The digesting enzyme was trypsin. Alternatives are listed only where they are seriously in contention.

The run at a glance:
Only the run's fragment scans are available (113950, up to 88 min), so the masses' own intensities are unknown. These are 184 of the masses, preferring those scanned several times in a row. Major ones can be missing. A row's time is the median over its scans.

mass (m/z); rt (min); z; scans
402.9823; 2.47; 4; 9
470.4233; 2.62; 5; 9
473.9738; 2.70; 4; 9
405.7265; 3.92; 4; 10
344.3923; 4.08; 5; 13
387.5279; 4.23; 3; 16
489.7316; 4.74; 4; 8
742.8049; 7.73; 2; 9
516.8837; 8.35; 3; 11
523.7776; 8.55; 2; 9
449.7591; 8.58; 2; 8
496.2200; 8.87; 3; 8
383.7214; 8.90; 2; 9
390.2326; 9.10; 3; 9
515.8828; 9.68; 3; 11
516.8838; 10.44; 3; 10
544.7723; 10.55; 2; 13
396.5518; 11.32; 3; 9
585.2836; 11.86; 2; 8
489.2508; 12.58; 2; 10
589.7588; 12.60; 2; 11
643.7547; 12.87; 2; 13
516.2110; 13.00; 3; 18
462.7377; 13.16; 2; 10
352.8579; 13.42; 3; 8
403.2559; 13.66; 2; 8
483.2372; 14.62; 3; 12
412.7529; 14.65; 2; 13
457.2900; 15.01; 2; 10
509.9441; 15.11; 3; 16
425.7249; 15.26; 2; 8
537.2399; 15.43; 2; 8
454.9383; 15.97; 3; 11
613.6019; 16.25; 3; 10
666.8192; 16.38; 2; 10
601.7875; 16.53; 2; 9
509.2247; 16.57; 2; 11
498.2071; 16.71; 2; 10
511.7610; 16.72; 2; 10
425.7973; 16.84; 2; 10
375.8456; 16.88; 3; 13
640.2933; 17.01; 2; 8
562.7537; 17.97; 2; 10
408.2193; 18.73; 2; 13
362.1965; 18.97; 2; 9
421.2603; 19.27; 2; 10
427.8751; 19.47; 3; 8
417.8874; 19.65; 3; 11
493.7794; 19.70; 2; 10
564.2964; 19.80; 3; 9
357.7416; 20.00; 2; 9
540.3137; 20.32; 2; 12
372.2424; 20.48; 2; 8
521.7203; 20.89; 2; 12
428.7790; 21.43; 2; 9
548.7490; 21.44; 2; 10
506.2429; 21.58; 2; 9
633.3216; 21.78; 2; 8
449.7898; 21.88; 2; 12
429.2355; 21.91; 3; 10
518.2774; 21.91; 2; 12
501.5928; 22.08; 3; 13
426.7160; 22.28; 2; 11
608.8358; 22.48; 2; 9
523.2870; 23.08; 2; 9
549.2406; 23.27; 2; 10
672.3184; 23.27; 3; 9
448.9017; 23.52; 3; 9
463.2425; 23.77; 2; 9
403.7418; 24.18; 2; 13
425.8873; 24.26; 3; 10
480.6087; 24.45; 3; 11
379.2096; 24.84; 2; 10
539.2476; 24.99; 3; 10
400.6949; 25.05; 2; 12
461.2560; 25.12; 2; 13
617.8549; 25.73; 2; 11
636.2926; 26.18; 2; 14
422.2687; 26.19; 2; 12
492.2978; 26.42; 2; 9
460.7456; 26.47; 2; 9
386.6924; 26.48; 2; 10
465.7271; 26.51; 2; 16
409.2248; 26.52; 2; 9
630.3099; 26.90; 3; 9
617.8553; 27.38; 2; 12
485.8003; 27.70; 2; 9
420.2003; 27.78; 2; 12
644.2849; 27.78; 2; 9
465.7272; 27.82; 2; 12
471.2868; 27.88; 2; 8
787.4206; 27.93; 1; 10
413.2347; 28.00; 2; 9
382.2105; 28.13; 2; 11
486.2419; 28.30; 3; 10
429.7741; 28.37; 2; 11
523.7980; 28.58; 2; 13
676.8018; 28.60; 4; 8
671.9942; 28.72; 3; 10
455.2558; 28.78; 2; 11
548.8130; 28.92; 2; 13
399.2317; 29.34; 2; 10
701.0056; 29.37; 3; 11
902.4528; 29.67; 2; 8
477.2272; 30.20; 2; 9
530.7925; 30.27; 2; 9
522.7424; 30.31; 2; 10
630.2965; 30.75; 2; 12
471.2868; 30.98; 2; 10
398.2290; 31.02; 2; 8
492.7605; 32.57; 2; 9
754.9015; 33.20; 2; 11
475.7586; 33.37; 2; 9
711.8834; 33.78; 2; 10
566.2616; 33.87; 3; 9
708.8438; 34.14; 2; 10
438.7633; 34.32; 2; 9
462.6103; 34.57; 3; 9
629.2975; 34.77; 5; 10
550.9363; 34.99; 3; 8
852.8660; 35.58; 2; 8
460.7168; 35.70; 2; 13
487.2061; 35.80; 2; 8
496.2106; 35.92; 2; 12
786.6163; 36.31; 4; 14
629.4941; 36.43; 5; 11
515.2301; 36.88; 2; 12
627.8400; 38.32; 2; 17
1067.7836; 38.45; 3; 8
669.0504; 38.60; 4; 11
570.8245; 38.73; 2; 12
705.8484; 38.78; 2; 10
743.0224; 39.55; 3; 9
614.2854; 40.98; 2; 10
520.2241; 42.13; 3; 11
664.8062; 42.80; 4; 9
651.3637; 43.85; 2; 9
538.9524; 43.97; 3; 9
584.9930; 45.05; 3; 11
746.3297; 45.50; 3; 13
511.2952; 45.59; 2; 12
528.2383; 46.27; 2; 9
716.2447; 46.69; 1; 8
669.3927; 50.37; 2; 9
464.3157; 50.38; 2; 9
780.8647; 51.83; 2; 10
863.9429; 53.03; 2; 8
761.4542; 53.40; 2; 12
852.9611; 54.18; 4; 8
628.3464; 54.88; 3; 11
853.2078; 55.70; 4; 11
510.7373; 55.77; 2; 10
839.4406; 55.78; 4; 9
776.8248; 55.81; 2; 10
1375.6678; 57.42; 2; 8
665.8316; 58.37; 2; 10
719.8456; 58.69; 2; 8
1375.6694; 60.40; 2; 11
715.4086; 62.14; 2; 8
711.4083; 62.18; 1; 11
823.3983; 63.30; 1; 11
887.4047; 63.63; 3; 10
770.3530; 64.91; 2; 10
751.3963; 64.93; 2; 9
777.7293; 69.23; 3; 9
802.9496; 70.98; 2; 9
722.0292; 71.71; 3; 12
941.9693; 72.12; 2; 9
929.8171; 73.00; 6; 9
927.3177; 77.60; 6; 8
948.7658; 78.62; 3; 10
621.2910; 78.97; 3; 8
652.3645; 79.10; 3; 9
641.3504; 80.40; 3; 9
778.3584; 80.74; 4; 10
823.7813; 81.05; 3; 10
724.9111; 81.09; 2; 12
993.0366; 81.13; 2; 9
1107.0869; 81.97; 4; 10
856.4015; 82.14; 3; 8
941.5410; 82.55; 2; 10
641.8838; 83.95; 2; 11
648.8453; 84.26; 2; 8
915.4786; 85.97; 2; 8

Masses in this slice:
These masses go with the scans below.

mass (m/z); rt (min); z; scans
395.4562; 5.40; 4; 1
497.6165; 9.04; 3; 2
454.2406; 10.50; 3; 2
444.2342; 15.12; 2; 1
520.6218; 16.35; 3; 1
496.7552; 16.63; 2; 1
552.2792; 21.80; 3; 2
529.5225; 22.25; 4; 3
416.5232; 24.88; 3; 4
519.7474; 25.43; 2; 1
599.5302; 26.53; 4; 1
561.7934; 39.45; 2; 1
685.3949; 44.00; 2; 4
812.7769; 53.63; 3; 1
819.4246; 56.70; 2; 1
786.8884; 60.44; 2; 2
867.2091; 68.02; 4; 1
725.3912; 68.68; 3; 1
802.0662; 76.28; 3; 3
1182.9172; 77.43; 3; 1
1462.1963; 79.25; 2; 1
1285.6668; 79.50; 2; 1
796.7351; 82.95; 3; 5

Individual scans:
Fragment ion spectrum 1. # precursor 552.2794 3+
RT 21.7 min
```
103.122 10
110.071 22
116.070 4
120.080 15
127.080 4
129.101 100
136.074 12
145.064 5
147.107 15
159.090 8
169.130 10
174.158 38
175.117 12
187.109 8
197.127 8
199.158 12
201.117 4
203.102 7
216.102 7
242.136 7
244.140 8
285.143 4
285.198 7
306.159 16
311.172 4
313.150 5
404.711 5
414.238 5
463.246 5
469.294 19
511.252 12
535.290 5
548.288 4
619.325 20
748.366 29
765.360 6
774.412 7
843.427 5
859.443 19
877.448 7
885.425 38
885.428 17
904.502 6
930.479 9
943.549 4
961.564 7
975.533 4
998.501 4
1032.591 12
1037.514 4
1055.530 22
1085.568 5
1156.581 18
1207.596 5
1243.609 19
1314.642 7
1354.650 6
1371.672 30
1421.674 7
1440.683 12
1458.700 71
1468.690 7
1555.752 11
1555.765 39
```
Peak assignments: Imm-H = 110.071; y1 = 175.117; b2 = 197.127; y2 = 306.159; int(PSGA) = 313.150; y4 = 548.288; y5 = 619.325; y6 = 748.366; y7 = 885.425; y8 = 998.501; y9-H2O = 1037.514; y9 = 1055.530; y10 = 1156.581; y11 = 1243.609; y12 = 1314.642; y13-NH3 = 1354.650; y13 = 1371.672; y14-H2O = 1440.683; y14 = 1458.700; y15 = 1555.752
Proposed peptide: VPSGASTGIHEALEMR (0.99)

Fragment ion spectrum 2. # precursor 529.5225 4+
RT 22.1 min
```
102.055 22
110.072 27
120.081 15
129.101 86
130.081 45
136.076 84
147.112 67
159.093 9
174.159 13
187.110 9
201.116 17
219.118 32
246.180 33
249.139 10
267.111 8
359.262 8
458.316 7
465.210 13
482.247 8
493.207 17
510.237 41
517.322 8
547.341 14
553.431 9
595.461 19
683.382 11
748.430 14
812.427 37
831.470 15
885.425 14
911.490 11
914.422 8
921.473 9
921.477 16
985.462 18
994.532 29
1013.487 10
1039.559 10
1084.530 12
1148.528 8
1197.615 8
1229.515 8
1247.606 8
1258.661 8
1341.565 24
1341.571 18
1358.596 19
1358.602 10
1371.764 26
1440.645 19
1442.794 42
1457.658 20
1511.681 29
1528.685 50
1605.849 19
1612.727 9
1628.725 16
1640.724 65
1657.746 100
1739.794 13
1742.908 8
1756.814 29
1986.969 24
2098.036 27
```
Peak assignments: Imm-E = 102.055; Imm-H = 110.072; y1-H2O = 129.101; Imm-Y = 136.076; y1 = 147.112; y2 = 246.180; y3 = 359.262; b4-NH3 = 493.207; b4 = 510.237; y17-NH3++ = 985.462; y11 = 1258.661; b11-NH3 = 1341.571; b11 = 1358.596; y12 = 1371.764; b12-NH3 = 1440.645; y13 = 1442.794; b12 = 1457.658; b13-NH3 = 1511.681; b13 = 1528.685; y14 = 1605.849; b14-NH3 = 1640.724; b14 = 1657.746; b15-NH3 = 1739.794; y15 = 1742.908; b15 = 1756.814; y17 = 1986.969
Proposed peptide: KDEHYAIDRDDVAEVIVK (0.99)

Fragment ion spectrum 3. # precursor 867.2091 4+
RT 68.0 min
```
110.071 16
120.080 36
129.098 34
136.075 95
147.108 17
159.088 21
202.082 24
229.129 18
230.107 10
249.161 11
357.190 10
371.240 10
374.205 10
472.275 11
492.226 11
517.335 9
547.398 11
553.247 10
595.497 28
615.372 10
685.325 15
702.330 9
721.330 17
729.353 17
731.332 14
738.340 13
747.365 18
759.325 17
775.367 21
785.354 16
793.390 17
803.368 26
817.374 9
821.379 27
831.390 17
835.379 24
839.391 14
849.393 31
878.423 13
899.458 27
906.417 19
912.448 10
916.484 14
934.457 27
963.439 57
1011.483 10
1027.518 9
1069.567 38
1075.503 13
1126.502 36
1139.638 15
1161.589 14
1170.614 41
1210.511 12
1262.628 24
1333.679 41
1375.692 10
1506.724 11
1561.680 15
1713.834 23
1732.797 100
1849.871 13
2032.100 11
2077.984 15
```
Peak assignments: Imm-F = 120.080; Imm-Y = 136.075; int(PLY) = 374.205; b5 = 472.275; y4 = 492.226; y6 = 721.330; y7-H2O = 817.374; y7 = 835.379; y8 = 906.417; y9 = 963.439; y10 = 1126.502
Proposed peptide: LLSGTLTTFGYSGLNVVKPLYLYGANTQSEEK at M+2 (0.50) / LLSGTLTTFGYSGLN(+0.98)VVKPLYLYGANTQSEEK at M+1 (0.10) / other (0.40)
Either deamidation, or the instrument picked a heavier isotope.

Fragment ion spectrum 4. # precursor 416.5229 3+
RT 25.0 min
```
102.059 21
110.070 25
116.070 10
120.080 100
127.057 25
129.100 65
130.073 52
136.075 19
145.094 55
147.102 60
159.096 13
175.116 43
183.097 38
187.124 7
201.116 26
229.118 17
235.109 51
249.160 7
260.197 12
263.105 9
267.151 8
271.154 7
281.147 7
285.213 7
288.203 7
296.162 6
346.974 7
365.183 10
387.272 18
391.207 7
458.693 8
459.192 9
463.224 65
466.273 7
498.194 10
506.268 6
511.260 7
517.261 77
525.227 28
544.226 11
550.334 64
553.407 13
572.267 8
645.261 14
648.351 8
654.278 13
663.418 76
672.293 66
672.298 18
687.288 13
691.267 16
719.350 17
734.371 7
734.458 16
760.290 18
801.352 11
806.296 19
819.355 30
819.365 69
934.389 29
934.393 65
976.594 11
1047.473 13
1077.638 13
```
Peak assignments: no ion series assigned
Proposed peptide: unassigned

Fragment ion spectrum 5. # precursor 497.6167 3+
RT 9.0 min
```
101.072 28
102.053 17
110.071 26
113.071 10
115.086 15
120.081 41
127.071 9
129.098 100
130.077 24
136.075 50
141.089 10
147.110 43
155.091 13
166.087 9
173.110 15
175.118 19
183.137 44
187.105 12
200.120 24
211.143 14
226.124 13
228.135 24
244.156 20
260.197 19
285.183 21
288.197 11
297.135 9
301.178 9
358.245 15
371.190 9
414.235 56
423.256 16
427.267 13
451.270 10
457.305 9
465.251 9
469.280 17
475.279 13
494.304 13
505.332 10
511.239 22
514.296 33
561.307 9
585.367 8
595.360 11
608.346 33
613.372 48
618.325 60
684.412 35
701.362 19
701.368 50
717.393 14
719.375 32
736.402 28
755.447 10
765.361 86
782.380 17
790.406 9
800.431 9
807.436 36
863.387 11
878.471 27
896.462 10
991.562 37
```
Peak assignments: Imm-Q = 101.072; Imm-Y = 136.075; y2 = 260.197; int(QVSV) = 414.235; y3 = 423.256; b4 = 427.267; y4 = 494.304; b5 = 514.296; b6-H2O = 595.360; y5 = 608.346; b6 = 613.372; b7 = 684.412; y6-NH3 = 719.375; y6 = 736.402; b8 = 755.447; y7-NH3 = 790.406; y7 = 807.436; y8 = 878.471
Proposed peptide: KAQVSVAAQNAYLK (0.99)

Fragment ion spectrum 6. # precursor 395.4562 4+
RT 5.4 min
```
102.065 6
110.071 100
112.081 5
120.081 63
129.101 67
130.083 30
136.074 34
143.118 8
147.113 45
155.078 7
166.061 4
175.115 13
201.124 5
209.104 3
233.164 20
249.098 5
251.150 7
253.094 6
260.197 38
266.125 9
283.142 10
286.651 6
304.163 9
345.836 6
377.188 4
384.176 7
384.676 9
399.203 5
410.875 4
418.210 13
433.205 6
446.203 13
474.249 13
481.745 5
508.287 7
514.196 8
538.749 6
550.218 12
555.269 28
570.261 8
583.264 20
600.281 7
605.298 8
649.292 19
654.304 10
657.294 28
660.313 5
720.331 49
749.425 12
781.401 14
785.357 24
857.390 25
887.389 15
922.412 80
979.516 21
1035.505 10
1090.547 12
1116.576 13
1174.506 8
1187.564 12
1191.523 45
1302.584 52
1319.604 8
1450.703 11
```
Peak assignments: Imm-H = 110.071; y1-H2O = 129.101; Imm-Y = 136.074; y1 = 147.113; y2 = 260.197; b3-NH3 = 283.142; b7-NH3++ = 377.188; b4-NH3 = 446.203; y8-NH3++ = 481.745; b5-NH3 = 583.264; b5 = 600.281; b6-NH3 = 654.304; b11++ = 660.313; y8 = 979.516; y9 = 1116.576; b10-NH3 = 1187.564; b11-NH3 = 1302.584; b11 = 1319.604; y12 = 1450.703
Proposed peptide: KGNYHAVYRDDLK (0.90)

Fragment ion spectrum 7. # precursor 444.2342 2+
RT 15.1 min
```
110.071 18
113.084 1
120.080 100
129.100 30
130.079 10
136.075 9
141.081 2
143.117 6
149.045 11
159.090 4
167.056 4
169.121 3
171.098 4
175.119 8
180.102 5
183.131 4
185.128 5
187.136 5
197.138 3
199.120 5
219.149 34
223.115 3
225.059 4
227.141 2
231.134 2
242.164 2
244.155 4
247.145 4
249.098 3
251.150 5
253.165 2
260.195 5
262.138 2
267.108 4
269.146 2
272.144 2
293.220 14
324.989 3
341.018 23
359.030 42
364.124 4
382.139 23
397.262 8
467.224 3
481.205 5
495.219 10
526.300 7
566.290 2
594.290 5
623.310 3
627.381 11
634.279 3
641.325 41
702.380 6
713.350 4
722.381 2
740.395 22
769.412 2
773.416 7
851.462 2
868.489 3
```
Peak assignments: Imm-H = 110.071; Imm-F = 120.080; a2 = 219.149; b2 = 247.145; int(EH-H2O) = 249.098; int(HL) = 251.150; y2 = 260.195; int(EH) = 267.108; int(DEH-H2O) = 364.124; int(DEH) = 382.139; y3 = 397.262; int(VDEH) = 481.205; int(DEHL) = 495.219; y4 = 526.300; y5-H2O = 623.310; y5 = 641.325; y6-H2O = 722.381; y6 = 740.395
Proposed peptide: FVDEHLK (0.98)

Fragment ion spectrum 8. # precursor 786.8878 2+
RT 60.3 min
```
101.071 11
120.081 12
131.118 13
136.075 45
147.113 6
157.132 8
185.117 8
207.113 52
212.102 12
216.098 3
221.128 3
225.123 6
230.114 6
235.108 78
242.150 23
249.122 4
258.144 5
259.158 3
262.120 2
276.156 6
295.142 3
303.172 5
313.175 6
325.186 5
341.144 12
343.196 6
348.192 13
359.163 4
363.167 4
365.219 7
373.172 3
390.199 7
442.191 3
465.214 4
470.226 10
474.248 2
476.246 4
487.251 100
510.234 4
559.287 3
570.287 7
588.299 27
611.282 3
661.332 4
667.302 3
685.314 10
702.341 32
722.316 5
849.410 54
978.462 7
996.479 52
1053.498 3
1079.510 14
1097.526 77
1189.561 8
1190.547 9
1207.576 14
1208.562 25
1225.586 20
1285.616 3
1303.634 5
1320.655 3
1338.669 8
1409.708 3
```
Peak assignments: Imm-Q = 101.071; Imm-F = 120.081; Imm-Y = 136.075; y1 = 147.113; a2 = 207.113; int(PN) = 212.102; int(NT) = 216.098; int(TF-CO) = 221.128; int(QT) = 230.114; b2 = 235.108; int(LQ) = 242.150; int(TF) = 249.122; y2-H2O = 258.144; int(FN) = 262.120; y2 = 276.156; int(FF) = 295.142; int(LQT-H2O) = 325.186; int(PNE) = 341.144; int(LQT) = 343.196; b3 = 348.192; int(FNT) = 363.167; y3-NH3 = 373.172; y3 = 390.199; int(TPNE) = 442.191; y4-NH3 = 470.226; b4 = 476.246; y4 = 487.251; int(TFFN) = 510.234; b5-H2O = 559.287; y5-H2O = 570.287; y5 = 588.299; y6-NH3 = 685.314; y6 = 702.341; y7 = 849.410; y8-H2O = 978.462; y8 = 996.479; y9-H2O = 1079.510; y9 = 1097.526; y10-H2O = 1207.576; y10-NH3 = 1208.562; y10 = 1225.586; y11-H2O = 1320.655; y11 = 1338.669; y12 = 1409.708
Proposed peptide: YALQTFFNTPNEK (0.99)

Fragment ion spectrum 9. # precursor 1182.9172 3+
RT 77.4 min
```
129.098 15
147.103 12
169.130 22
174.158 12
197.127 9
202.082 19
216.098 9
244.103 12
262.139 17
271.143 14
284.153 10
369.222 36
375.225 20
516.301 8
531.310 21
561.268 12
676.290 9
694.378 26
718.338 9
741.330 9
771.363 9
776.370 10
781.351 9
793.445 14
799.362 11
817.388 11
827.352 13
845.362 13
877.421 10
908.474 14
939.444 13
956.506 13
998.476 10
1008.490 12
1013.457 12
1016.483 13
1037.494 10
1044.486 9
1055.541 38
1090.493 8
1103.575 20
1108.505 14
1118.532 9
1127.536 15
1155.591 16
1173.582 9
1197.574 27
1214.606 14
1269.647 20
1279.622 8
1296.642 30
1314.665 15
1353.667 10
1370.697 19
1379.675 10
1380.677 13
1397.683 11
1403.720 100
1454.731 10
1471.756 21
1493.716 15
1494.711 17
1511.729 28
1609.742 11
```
Peak assignments: a2 = 216.098; y2 = 262.139; y3 = 375.225; y5 = 531.310; int(PVSNY) = 561.268; y6 = 694.378; y7 = 793.445; y8 = 908.474; y18++ = 1016.483; y9 = 1055.541; y21++ = 1173.582; y11 = 1269.647; y12-NH3 = 1353.667; y12 = 1370.697; y13-NH3 = 1454.731; y13 = 1471.756
Proposed peptide: ENLFFTHQLAVTNPVSNYTTN(+0.98)VFDVYGVIDK (0.40) / other (0.60)

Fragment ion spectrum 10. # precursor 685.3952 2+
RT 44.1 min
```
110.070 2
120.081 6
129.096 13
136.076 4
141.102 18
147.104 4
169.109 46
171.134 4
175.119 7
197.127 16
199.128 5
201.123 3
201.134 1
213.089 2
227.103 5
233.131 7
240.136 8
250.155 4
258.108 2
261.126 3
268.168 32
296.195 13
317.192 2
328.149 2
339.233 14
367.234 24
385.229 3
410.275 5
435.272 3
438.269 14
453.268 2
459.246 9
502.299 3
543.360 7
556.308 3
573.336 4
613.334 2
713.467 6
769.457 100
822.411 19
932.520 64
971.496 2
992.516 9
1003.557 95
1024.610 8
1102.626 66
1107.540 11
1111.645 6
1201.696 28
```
Peak assignments: Imm-Y = 136.076; a2 = 141.102; y1 = 175.119; int(PV) = 197.127; int(PE) = 227.103; b3-H2O = 250.155; b3 = 268.168; int(PVV) = 296.195; y3 = 317.192; b4 = 367.234; y7++ = 385.229; a5 = 410.275; b5 = 438.269; int(PELI) = 453.268; y5 = 543.360; y7 = 769.457; y8 = 932.520; y9 = 1003.557; y10 = 1102.626; y11 = 1201.696
Proposed peptide: APVVAYPELIAAR (0.99)

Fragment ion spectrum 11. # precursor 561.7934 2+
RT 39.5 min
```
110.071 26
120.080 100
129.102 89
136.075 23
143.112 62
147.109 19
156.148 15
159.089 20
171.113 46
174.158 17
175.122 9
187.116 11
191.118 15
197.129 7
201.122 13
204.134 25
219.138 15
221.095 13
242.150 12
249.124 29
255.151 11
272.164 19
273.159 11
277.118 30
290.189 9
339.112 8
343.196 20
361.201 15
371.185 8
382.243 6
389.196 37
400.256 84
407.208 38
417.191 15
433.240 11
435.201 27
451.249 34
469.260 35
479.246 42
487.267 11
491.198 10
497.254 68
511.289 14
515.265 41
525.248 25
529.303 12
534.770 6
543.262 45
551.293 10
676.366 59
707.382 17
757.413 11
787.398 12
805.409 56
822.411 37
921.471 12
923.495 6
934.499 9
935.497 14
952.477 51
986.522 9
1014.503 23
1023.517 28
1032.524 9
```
Peak assignments: Imm-F = 120.080; y1-H2O = 129.102; b2 = 171.113; y2 = 204.134; a3 = 290.189; y4-H2O = 382.243; y4 = 400.256; y5-H2O = 511.289; y5 = 529.303; y6 = 676.366; y7-H2O = 787.398; y7 = 805.409; y8 = 952.477; y9 = 1023.517
Proposed peptide: VAFEFEPVGK (0.99)

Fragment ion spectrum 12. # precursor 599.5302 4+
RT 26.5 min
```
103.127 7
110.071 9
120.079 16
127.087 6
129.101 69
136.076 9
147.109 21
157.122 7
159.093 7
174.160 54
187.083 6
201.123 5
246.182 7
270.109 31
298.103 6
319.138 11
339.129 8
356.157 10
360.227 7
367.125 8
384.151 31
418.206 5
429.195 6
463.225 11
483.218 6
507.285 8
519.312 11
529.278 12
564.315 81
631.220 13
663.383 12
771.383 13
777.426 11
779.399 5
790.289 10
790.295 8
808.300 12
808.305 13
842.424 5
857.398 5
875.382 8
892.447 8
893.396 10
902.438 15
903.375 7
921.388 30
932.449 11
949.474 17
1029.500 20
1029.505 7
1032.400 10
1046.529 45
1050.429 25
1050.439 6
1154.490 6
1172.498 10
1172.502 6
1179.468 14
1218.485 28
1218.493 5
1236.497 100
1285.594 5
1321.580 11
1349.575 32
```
Peak assignments: Imm-H = 110.071; Imm-F = 120.079; y1-H2O = 129.101; y2 = 246.182; b6+++ = 270.109; int(GFN) = 319.138; y3 = 360.227; int(PGDN) = 384.151; int(NVGF) = 418.206; int(LEEG) = 429.195; int(PGDNV) = 483.218; y5 = 564.315; y6 = 663.383; y7 = 777.426; b6-H2O = 790.295; b6 = 808.305; y8 = 892.447; a7 = 893.396; b7-H2O = 903.375; b7 = 921.388; y9-NH3 = 932.449; y9 = 949.474; y10-NH3 = 1029.500; y10 = 1046.529; b8 = 1050.429; b10-CH4SO = 1172.498; b9 = 1179.468; b10-H2O = 1218.485; b10 = 1236.497; a11 = 1321.580; b11 = 1349.575
Proposed peptide: EM(+15.99)HHEQLEEGLPGDNVGFNVK (0.95)

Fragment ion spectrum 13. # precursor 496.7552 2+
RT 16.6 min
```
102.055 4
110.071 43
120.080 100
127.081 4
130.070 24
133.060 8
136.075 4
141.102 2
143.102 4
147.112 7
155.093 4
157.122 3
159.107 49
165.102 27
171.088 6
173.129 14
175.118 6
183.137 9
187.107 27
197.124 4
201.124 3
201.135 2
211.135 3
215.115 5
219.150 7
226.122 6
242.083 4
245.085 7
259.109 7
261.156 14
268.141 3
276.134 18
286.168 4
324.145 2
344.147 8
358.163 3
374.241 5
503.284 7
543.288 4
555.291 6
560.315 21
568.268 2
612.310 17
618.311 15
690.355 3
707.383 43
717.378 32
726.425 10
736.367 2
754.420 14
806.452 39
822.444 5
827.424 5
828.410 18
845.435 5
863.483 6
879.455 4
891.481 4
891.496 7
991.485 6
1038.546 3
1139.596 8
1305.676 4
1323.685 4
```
Peak assignments: Imm-E = 102.055; Imm-F = 120.080; y1 = 147.112; b2-NH3 = 259.109; y2 = 261.156; b2 = 276.134; int(VDE) = 344.147; int(DEL) = 358.163; y3 = 374.241; y4 = 503.284; y5 = 618.311; y6 = 717.378; y7-H2O = 827.424; y7-NH3 = 828.410; y7 = 845.435
Proposed peptide: FQVDELNK (0.99)

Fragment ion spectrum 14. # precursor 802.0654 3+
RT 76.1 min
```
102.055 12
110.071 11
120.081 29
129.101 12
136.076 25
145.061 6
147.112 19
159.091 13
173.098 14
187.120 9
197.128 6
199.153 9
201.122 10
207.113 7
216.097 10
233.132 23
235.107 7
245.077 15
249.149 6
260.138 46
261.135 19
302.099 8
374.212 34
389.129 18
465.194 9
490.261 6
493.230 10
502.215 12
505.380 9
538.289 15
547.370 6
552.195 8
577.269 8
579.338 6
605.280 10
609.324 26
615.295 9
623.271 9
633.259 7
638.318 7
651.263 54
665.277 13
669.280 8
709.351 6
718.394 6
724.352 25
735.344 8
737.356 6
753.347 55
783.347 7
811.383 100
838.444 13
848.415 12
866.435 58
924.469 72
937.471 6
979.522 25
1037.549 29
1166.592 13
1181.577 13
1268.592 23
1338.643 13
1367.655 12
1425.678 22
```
Peak assignments: Imm-E = 102.055; y1-H2O = 129.101; Imm-Y = 136.076; int(SG) = 145.061; y1 = 147.112; b2-CH4SO = 197.128; int(IS) = 201.122; int(AY-CO) = 207.113; a2 = 233.132; int(AY) = 235.107; int(DE) = 245.077; y4-NH3++ = 261.135; int(GDE) = 302.099; b3 = 374.212; int(SGDE) = 389.129; int(IYTD) = 493.230; y4 = 538.289; y5 = 609.324; b5 = 638.318; y6 = 724.352; b6-H2O = 735.344; b6 = 753.347; y7 = 811.383; a7 = 838.444; b7-H2O = 848.415; b7 = 866.435; y8 = 924.469; b8 = 979.522; y9 = 1037.549; y10 = 1166.592; y12 = 1338.643; b12 = 1367.655; y13 = 1425.678
Proposed peptide: M(+15.99)IIYTDIISGDELLSDAYDLK (0.99)

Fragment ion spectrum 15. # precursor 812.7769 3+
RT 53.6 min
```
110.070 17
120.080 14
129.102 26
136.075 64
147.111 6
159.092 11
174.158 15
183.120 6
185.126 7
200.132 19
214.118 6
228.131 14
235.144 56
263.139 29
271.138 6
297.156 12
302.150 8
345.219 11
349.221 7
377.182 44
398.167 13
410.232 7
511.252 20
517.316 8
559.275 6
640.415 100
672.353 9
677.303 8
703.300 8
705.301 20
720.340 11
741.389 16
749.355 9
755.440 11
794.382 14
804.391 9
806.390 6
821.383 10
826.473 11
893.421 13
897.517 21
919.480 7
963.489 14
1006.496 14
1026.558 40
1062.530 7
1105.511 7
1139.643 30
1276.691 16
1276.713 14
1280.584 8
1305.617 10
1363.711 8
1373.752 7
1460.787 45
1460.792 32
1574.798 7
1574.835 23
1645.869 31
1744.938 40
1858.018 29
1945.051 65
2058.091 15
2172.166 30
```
Peak assignments: Imm-H = 110.070; Imm-Y = 136.075; int(VN) = 214.118; a2 = 235.144; b2 = 263.139; b3 = 377.182; y6 = 640.415; y7 = 755.440; y8 = 826.473; y9 = 897.517; y10 = 1026.558; y11 = 1139.643; y12 = 1276.691; y14 = 1460.787; y15 = 1574.835; y16 = 1645.869; y17 = 1744.938; y18 = 1858.018; y19 = 1945.051; y21 = 2172.166
Proposed peptide: YVNLSLVANPSHLEAADPVVLGR at M+2 (0.99)

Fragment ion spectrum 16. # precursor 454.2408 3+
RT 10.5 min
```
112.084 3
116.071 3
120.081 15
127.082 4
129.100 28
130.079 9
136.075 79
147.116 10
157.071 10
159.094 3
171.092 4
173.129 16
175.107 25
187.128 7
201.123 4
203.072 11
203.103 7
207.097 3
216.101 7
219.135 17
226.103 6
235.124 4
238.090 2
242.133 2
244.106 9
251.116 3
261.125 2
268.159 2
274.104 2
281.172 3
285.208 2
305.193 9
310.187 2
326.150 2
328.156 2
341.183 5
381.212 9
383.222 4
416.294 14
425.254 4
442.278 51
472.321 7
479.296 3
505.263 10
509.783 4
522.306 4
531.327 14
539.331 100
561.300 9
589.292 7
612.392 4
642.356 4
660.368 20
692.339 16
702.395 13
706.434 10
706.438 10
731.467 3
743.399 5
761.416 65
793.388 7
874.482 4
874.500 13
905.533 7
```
Peak assignments: y6++ = 381.212; y3 = 416.294; y9++ = 509.783; y4 = 531.327; y5-H2O = 642.356; y5 = 660.368; y6-H2O = 743.399; y6 = 761.416; y7 = 874.500
Proposed peptide: VNEGSITEDLKR (0.99)

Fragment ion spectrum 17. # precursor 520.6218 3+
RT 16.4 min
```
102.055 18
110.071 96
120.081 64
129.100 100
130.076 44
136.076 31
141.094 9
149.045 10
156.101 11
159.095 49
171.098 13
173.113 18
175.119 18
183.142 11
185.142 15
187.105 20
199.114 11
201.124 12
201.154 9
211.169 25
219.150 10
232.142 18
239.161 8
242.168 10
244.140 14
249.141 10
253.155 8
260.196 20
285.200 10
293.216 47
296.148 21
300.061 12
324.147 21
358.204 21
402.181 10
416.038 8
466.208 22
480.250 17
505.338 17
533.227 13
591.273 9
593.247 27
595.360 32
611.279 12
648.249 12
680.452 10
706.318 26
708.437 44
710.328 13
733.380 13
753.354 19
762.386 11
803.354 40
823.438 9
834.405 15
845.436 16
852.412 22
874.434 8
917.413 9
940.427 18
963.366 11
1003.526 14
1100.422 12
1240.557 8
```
Peak assignments: Imm-E = 102.055; Imm-H = 110.071; a2 = 201.124; y3 = 358.204; b5 = 595.360; b6 = 708.437; y6 = 753.354; y7-H2O = 834.405; y7 = 852.412
Proposed peptide: DIRPLLVEEHPNK (0.90)

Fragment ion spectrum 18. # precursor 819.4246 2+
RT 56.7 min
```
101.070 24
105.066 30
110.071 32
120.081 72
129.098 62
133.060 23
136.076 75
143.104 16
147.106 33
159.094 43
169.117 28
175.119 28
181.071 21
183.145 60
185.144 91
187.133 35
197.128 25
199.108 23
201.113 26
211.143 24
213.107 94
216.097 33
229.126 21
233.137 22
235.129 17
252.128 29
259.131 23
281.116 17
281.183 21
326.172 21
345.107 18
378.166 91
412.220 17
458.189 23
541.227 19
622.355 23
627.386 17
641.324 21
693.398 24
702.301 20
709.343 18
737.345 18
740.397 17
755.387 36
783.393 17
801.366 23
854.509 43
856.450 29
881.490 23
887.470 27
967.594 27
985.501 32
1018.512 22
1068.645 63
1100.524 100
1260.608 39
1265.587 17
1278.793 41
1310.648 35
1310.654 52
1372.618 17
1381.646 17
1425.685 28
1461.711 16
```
Peak assignments: Imm-Q = 101.070; Imm-F = 120.081; Imm-Y = 136.076; int(DPI) = 326.172; y5 = 622.355; y6 = 693.398; y7 = 856.450; y8 = 985.501; y9 = 1100.524; y11 = 1310.654; y12 = 1425.685
Proposed peptide: LVDPIDEYAFSQLK (0.99)

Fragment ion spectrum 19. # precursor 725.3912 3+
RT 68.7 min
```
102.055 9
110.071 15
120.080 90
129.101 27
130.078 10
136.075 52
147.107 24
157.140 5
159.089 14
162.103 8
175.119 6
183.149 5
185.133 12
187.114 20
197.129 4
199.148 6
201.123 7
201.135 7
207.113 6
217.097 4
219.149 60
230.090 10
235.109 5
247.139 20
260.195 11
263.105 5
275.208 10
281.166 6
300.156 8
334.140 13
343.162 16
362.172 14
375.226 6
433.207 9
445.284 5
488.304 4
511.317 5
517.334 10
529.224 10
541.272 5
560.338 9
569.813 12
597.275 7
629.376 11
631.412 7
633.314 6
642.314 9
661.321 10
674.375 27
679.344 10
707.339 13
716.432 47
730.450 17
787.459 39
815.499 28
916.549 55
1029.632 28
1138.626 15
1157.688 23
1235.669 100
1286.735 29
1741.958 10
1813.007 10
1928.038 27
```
Peak assignments: Imm-E = 102.055; Imm-F = 120.080; y1-H2O = 129.101; int(TV) = 201.123; a2 = 219.149; int(FD-CO) = 235.109; int(FD) = 263.105; y2 = 275.208; int(DAL) = 300.156; int(FDA) = 334.140; int(LND) = 343.162; b3 = 362.172; b4 = 433.207; y5 = 560.338; y7 = 716.432; y8 = 815.499; y9 = 916.549; y10 = 1029.632; y11 = 1157.688; y12 = 1286.735; y16 = 1741.958; y17 = 1813.007; y18 = 1928.038
Proposed peptide: VFDALNDLEQLTVGVDAVKK (0.90)

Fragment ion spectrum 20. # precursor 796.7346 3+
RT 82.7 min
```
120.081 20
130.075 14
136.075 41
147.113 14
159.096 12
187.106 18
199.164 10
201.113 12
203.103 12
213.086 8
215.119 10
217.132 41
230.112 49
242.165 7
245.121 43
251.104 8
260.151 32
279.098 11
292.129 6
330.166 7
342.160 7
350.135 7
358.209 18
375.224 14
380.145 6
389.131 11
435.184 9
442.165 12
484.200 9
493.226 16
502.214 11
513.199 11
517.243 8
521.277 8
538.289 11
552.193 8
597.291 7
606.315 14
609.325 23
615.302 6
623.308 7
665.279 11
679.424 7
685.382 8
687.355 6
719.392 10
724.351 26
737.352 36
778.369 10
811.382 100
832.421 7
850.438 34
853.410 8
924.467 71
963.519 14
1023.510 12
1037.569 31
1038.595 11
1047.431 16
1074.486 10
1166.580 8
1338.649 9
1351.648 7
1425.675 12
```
Against scan 14, the neutral mass is about 15.99 Da lighter. The peaks in common include that scan's y4, y5, y6, y7, y8, y10, y12 and y13. Moved by the same mass: that scan's b6 to 737.352, b7 to 850.438, b8 to 963.519, b12 to 1351.648.
Peak assignments: Imm-Y = 136.075; y1 = 147.113; int(YD-CO) = 251.104; int(YD) = 279.098; int(TDI) = 330.166; int(DAY) = 350.135; y3 = 375.224; int(YTD) = 380.145; int(SGDE) = 389.131; int(IYTD) = 493.226; b4 = 521.277; y4 = 538.289; y5 = 609.325; y6 = 724.351; b6 = 737.352; y7 = 811.382; b7-H2O = 832.421; b7 = 850.438; y8 = 924.467; b8 = 963.519; y10 = 1166.580; y12 = 1338.649; b12 = 1351.648; y13 = 1425.675
Proposed peptide: MIIYTDIISGDELLSDAYDLK (0.99)

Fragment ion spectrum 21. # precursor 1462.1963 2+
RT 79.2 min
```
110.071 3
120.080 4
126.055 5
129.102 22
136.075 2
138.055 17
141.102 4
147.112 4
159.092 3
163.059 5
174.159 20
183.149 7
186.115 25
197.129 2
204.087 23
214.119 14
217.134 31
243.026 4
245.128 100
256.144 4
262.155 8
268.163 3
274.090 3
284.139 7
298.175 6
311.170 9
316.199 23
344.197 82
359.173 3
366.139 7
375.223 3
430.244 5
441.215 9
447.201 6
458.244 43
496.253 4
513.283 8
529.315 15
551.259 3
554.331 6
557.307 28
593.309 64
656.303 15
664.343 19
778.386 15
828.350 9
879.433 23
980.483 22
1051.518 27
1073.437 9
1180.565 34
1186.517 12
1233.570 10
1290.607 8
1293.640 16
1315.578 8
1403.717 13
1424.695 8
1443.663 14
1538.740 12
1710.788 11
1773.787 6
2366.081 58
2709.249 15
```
Peak assignments: Imm-F = 120.080; y1-H2O = 129.102; Imm-Y = 136.075; y1 = 147.112; Imm-W = 159.092; int(VP) = 197.129; b2 = 214.119; int(PF-CO) = 217.134; int(PF) = 245.128; int(PW-CO) = 256.144; int(PW) = 284.139; int(PIS) = 298.175; b3 = 311.170; int(VPF) = 344.197; int(NMI) = 359.173; a4 = 430.244; b4-NH3 = 441.215; int(PWY) = 447.201; b4 = 458.244; y3 = 496.253; a5 = 529.315; int(PFVPI) = 554.331; b5 = 557.307; y4 = 593.309; int(PISGWN(+0.98)) = 656.303; y5 = 664.343; y6 = 778.386; y7 = 879.433; y8 = 980.483; y9 = 1051.518; y10 = 1180.565; y11 = 1293.640; y12 = 1424.695; y13 = 1538.740; y15 = 1710.788; y21 = 2366.081; y24 = 2709.249
Proposed peptide: NVPFVPISGWN(+0.98)GDNMIEATTNAPWYK at M+1 (0.90)

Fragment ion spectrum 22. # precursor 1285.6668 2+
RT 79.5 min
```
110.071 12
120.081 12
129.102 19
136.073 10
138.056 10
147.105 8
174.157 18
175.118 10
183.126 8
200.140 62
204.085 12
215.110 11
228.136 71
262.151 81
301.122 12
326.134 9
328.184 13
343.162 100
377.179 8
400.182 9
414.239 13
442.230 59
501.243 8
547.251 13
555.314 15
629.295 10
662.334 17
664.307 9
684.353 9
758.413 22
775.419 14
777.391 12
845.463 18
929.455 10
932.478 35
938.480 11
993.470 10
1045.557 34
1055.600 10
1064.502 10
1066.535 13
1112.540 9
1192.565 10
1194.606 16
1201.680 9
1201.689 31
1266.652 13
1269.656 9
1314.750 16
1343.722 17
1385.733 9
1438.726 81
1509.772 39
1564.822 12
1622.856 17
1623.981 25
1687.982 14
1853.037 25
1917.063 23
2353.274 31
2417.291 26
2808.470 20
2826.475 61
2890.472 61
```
Peak assignments: Imm-F = 120.081; y1-H2O = 129.102; Imm-Y = 136.073; b5 = 547.251; b6-NH3 = 629.295; y6 = 662.334; y7 = 775.419; b9-NH3 = 929.455; y8 = 938.480; y9 = 1066.535; y10 = 1194.606; y12 = 1438.726; y13 = 1509.772; y14 = 1622.856
Proposed peptide: FVANDVQTALAPFQQYITDAEVK at M+2 (0.90)

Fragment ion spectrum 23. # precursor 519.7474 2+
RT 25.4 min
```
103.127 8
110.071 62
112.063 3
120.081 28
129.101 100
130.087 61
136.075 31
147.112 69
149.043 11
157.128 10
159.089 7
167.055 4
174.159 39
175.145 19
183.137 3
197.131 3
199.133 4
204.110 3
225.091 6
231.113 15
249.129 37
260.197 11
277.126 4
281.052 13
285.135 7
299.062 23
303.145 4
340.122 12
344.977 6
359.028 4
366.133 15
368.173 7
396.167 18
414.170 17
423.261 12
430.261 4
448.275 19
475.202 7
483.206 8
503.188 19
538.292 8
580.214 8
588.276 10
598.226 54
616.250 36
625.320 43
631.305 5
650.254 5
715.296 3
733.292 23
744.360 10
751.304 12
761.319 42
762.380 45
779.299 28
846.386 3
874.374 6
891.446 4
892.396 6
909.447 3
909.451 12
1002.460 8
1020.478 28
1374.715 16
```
Peak assignments: Imm-H = 110.071; Imm-F = 120.081; y1-H2O = 129.101; y1-NH3 = 130.087; Imm-Y = 136.075; y1 = 147.112; y2 = 260.197; int(FH) = 285.135; b3-H2O = 396.167; y3 = 423.261; int(HSDY) = 503.188; y4 = 538.292; b5-H2O = 598.226; y5 = 625.320; a6 = 751.304; y6 = 762.380; b6 = 779.299; b7-H2O = 874.374; y7 = 909.447
Proposed peptide: EFHSDYIK (0.99)

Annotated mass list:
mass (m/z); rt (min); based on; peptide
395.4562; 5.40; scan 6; KGNYHAVYRDDLK
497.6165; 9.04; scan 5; KAQVSVAAQNAYLK
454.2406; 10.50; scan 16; VNEGSITEDLKR
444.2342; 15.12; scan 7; FVDEHLK
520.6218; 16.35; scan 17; DIRPLLVEEHPNK
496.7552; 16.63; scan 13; FQVDELNK
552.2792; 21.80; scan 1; VPSGASTGIHEALEMR
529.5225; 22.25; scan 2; KDEHYAIDRDDVAEVIVK
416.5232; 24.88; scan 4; unlabelled
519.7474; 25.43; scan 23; EFHSDYIK
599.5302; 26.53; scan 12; EM(+15.99)HHEQLEEGLPGDNVGFNVK
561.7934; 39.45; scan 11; VAFEFEPVGK
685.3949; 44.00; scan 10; APVVAYPELIAAR
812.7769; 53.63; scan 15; YVNLSLVANPSHLEAADPVVLGR at M+2
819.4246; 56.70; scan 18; LVDPIDEYAFSQLK
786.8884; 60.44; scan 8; YALQTFFNTPNEK
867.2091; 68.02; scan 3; LLSGTLTTFGYSGLNVVKPLYLYGANTQSEEK at M+2 (uncertain)
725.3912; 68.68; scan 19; VFDALNDLEQLTVGVDAVKK
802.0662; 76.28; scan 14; M(+15.99)IIYTDIISGDELLSDAYDLK
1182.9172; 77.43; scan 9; ENLFFTHQLAVTNPVSNYTTN(+0.98)VFDVYGVIDK (only a guess)
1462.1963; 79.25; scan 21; NVPFVPISGWN(+0.98)GDNMIEATTNAPWYK at M+1
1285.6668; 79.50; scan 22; FVANDVQTALAPFQQYITDAEVK at M+2
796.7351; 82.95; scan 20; MIIYTDIISGDELLSDAYDLK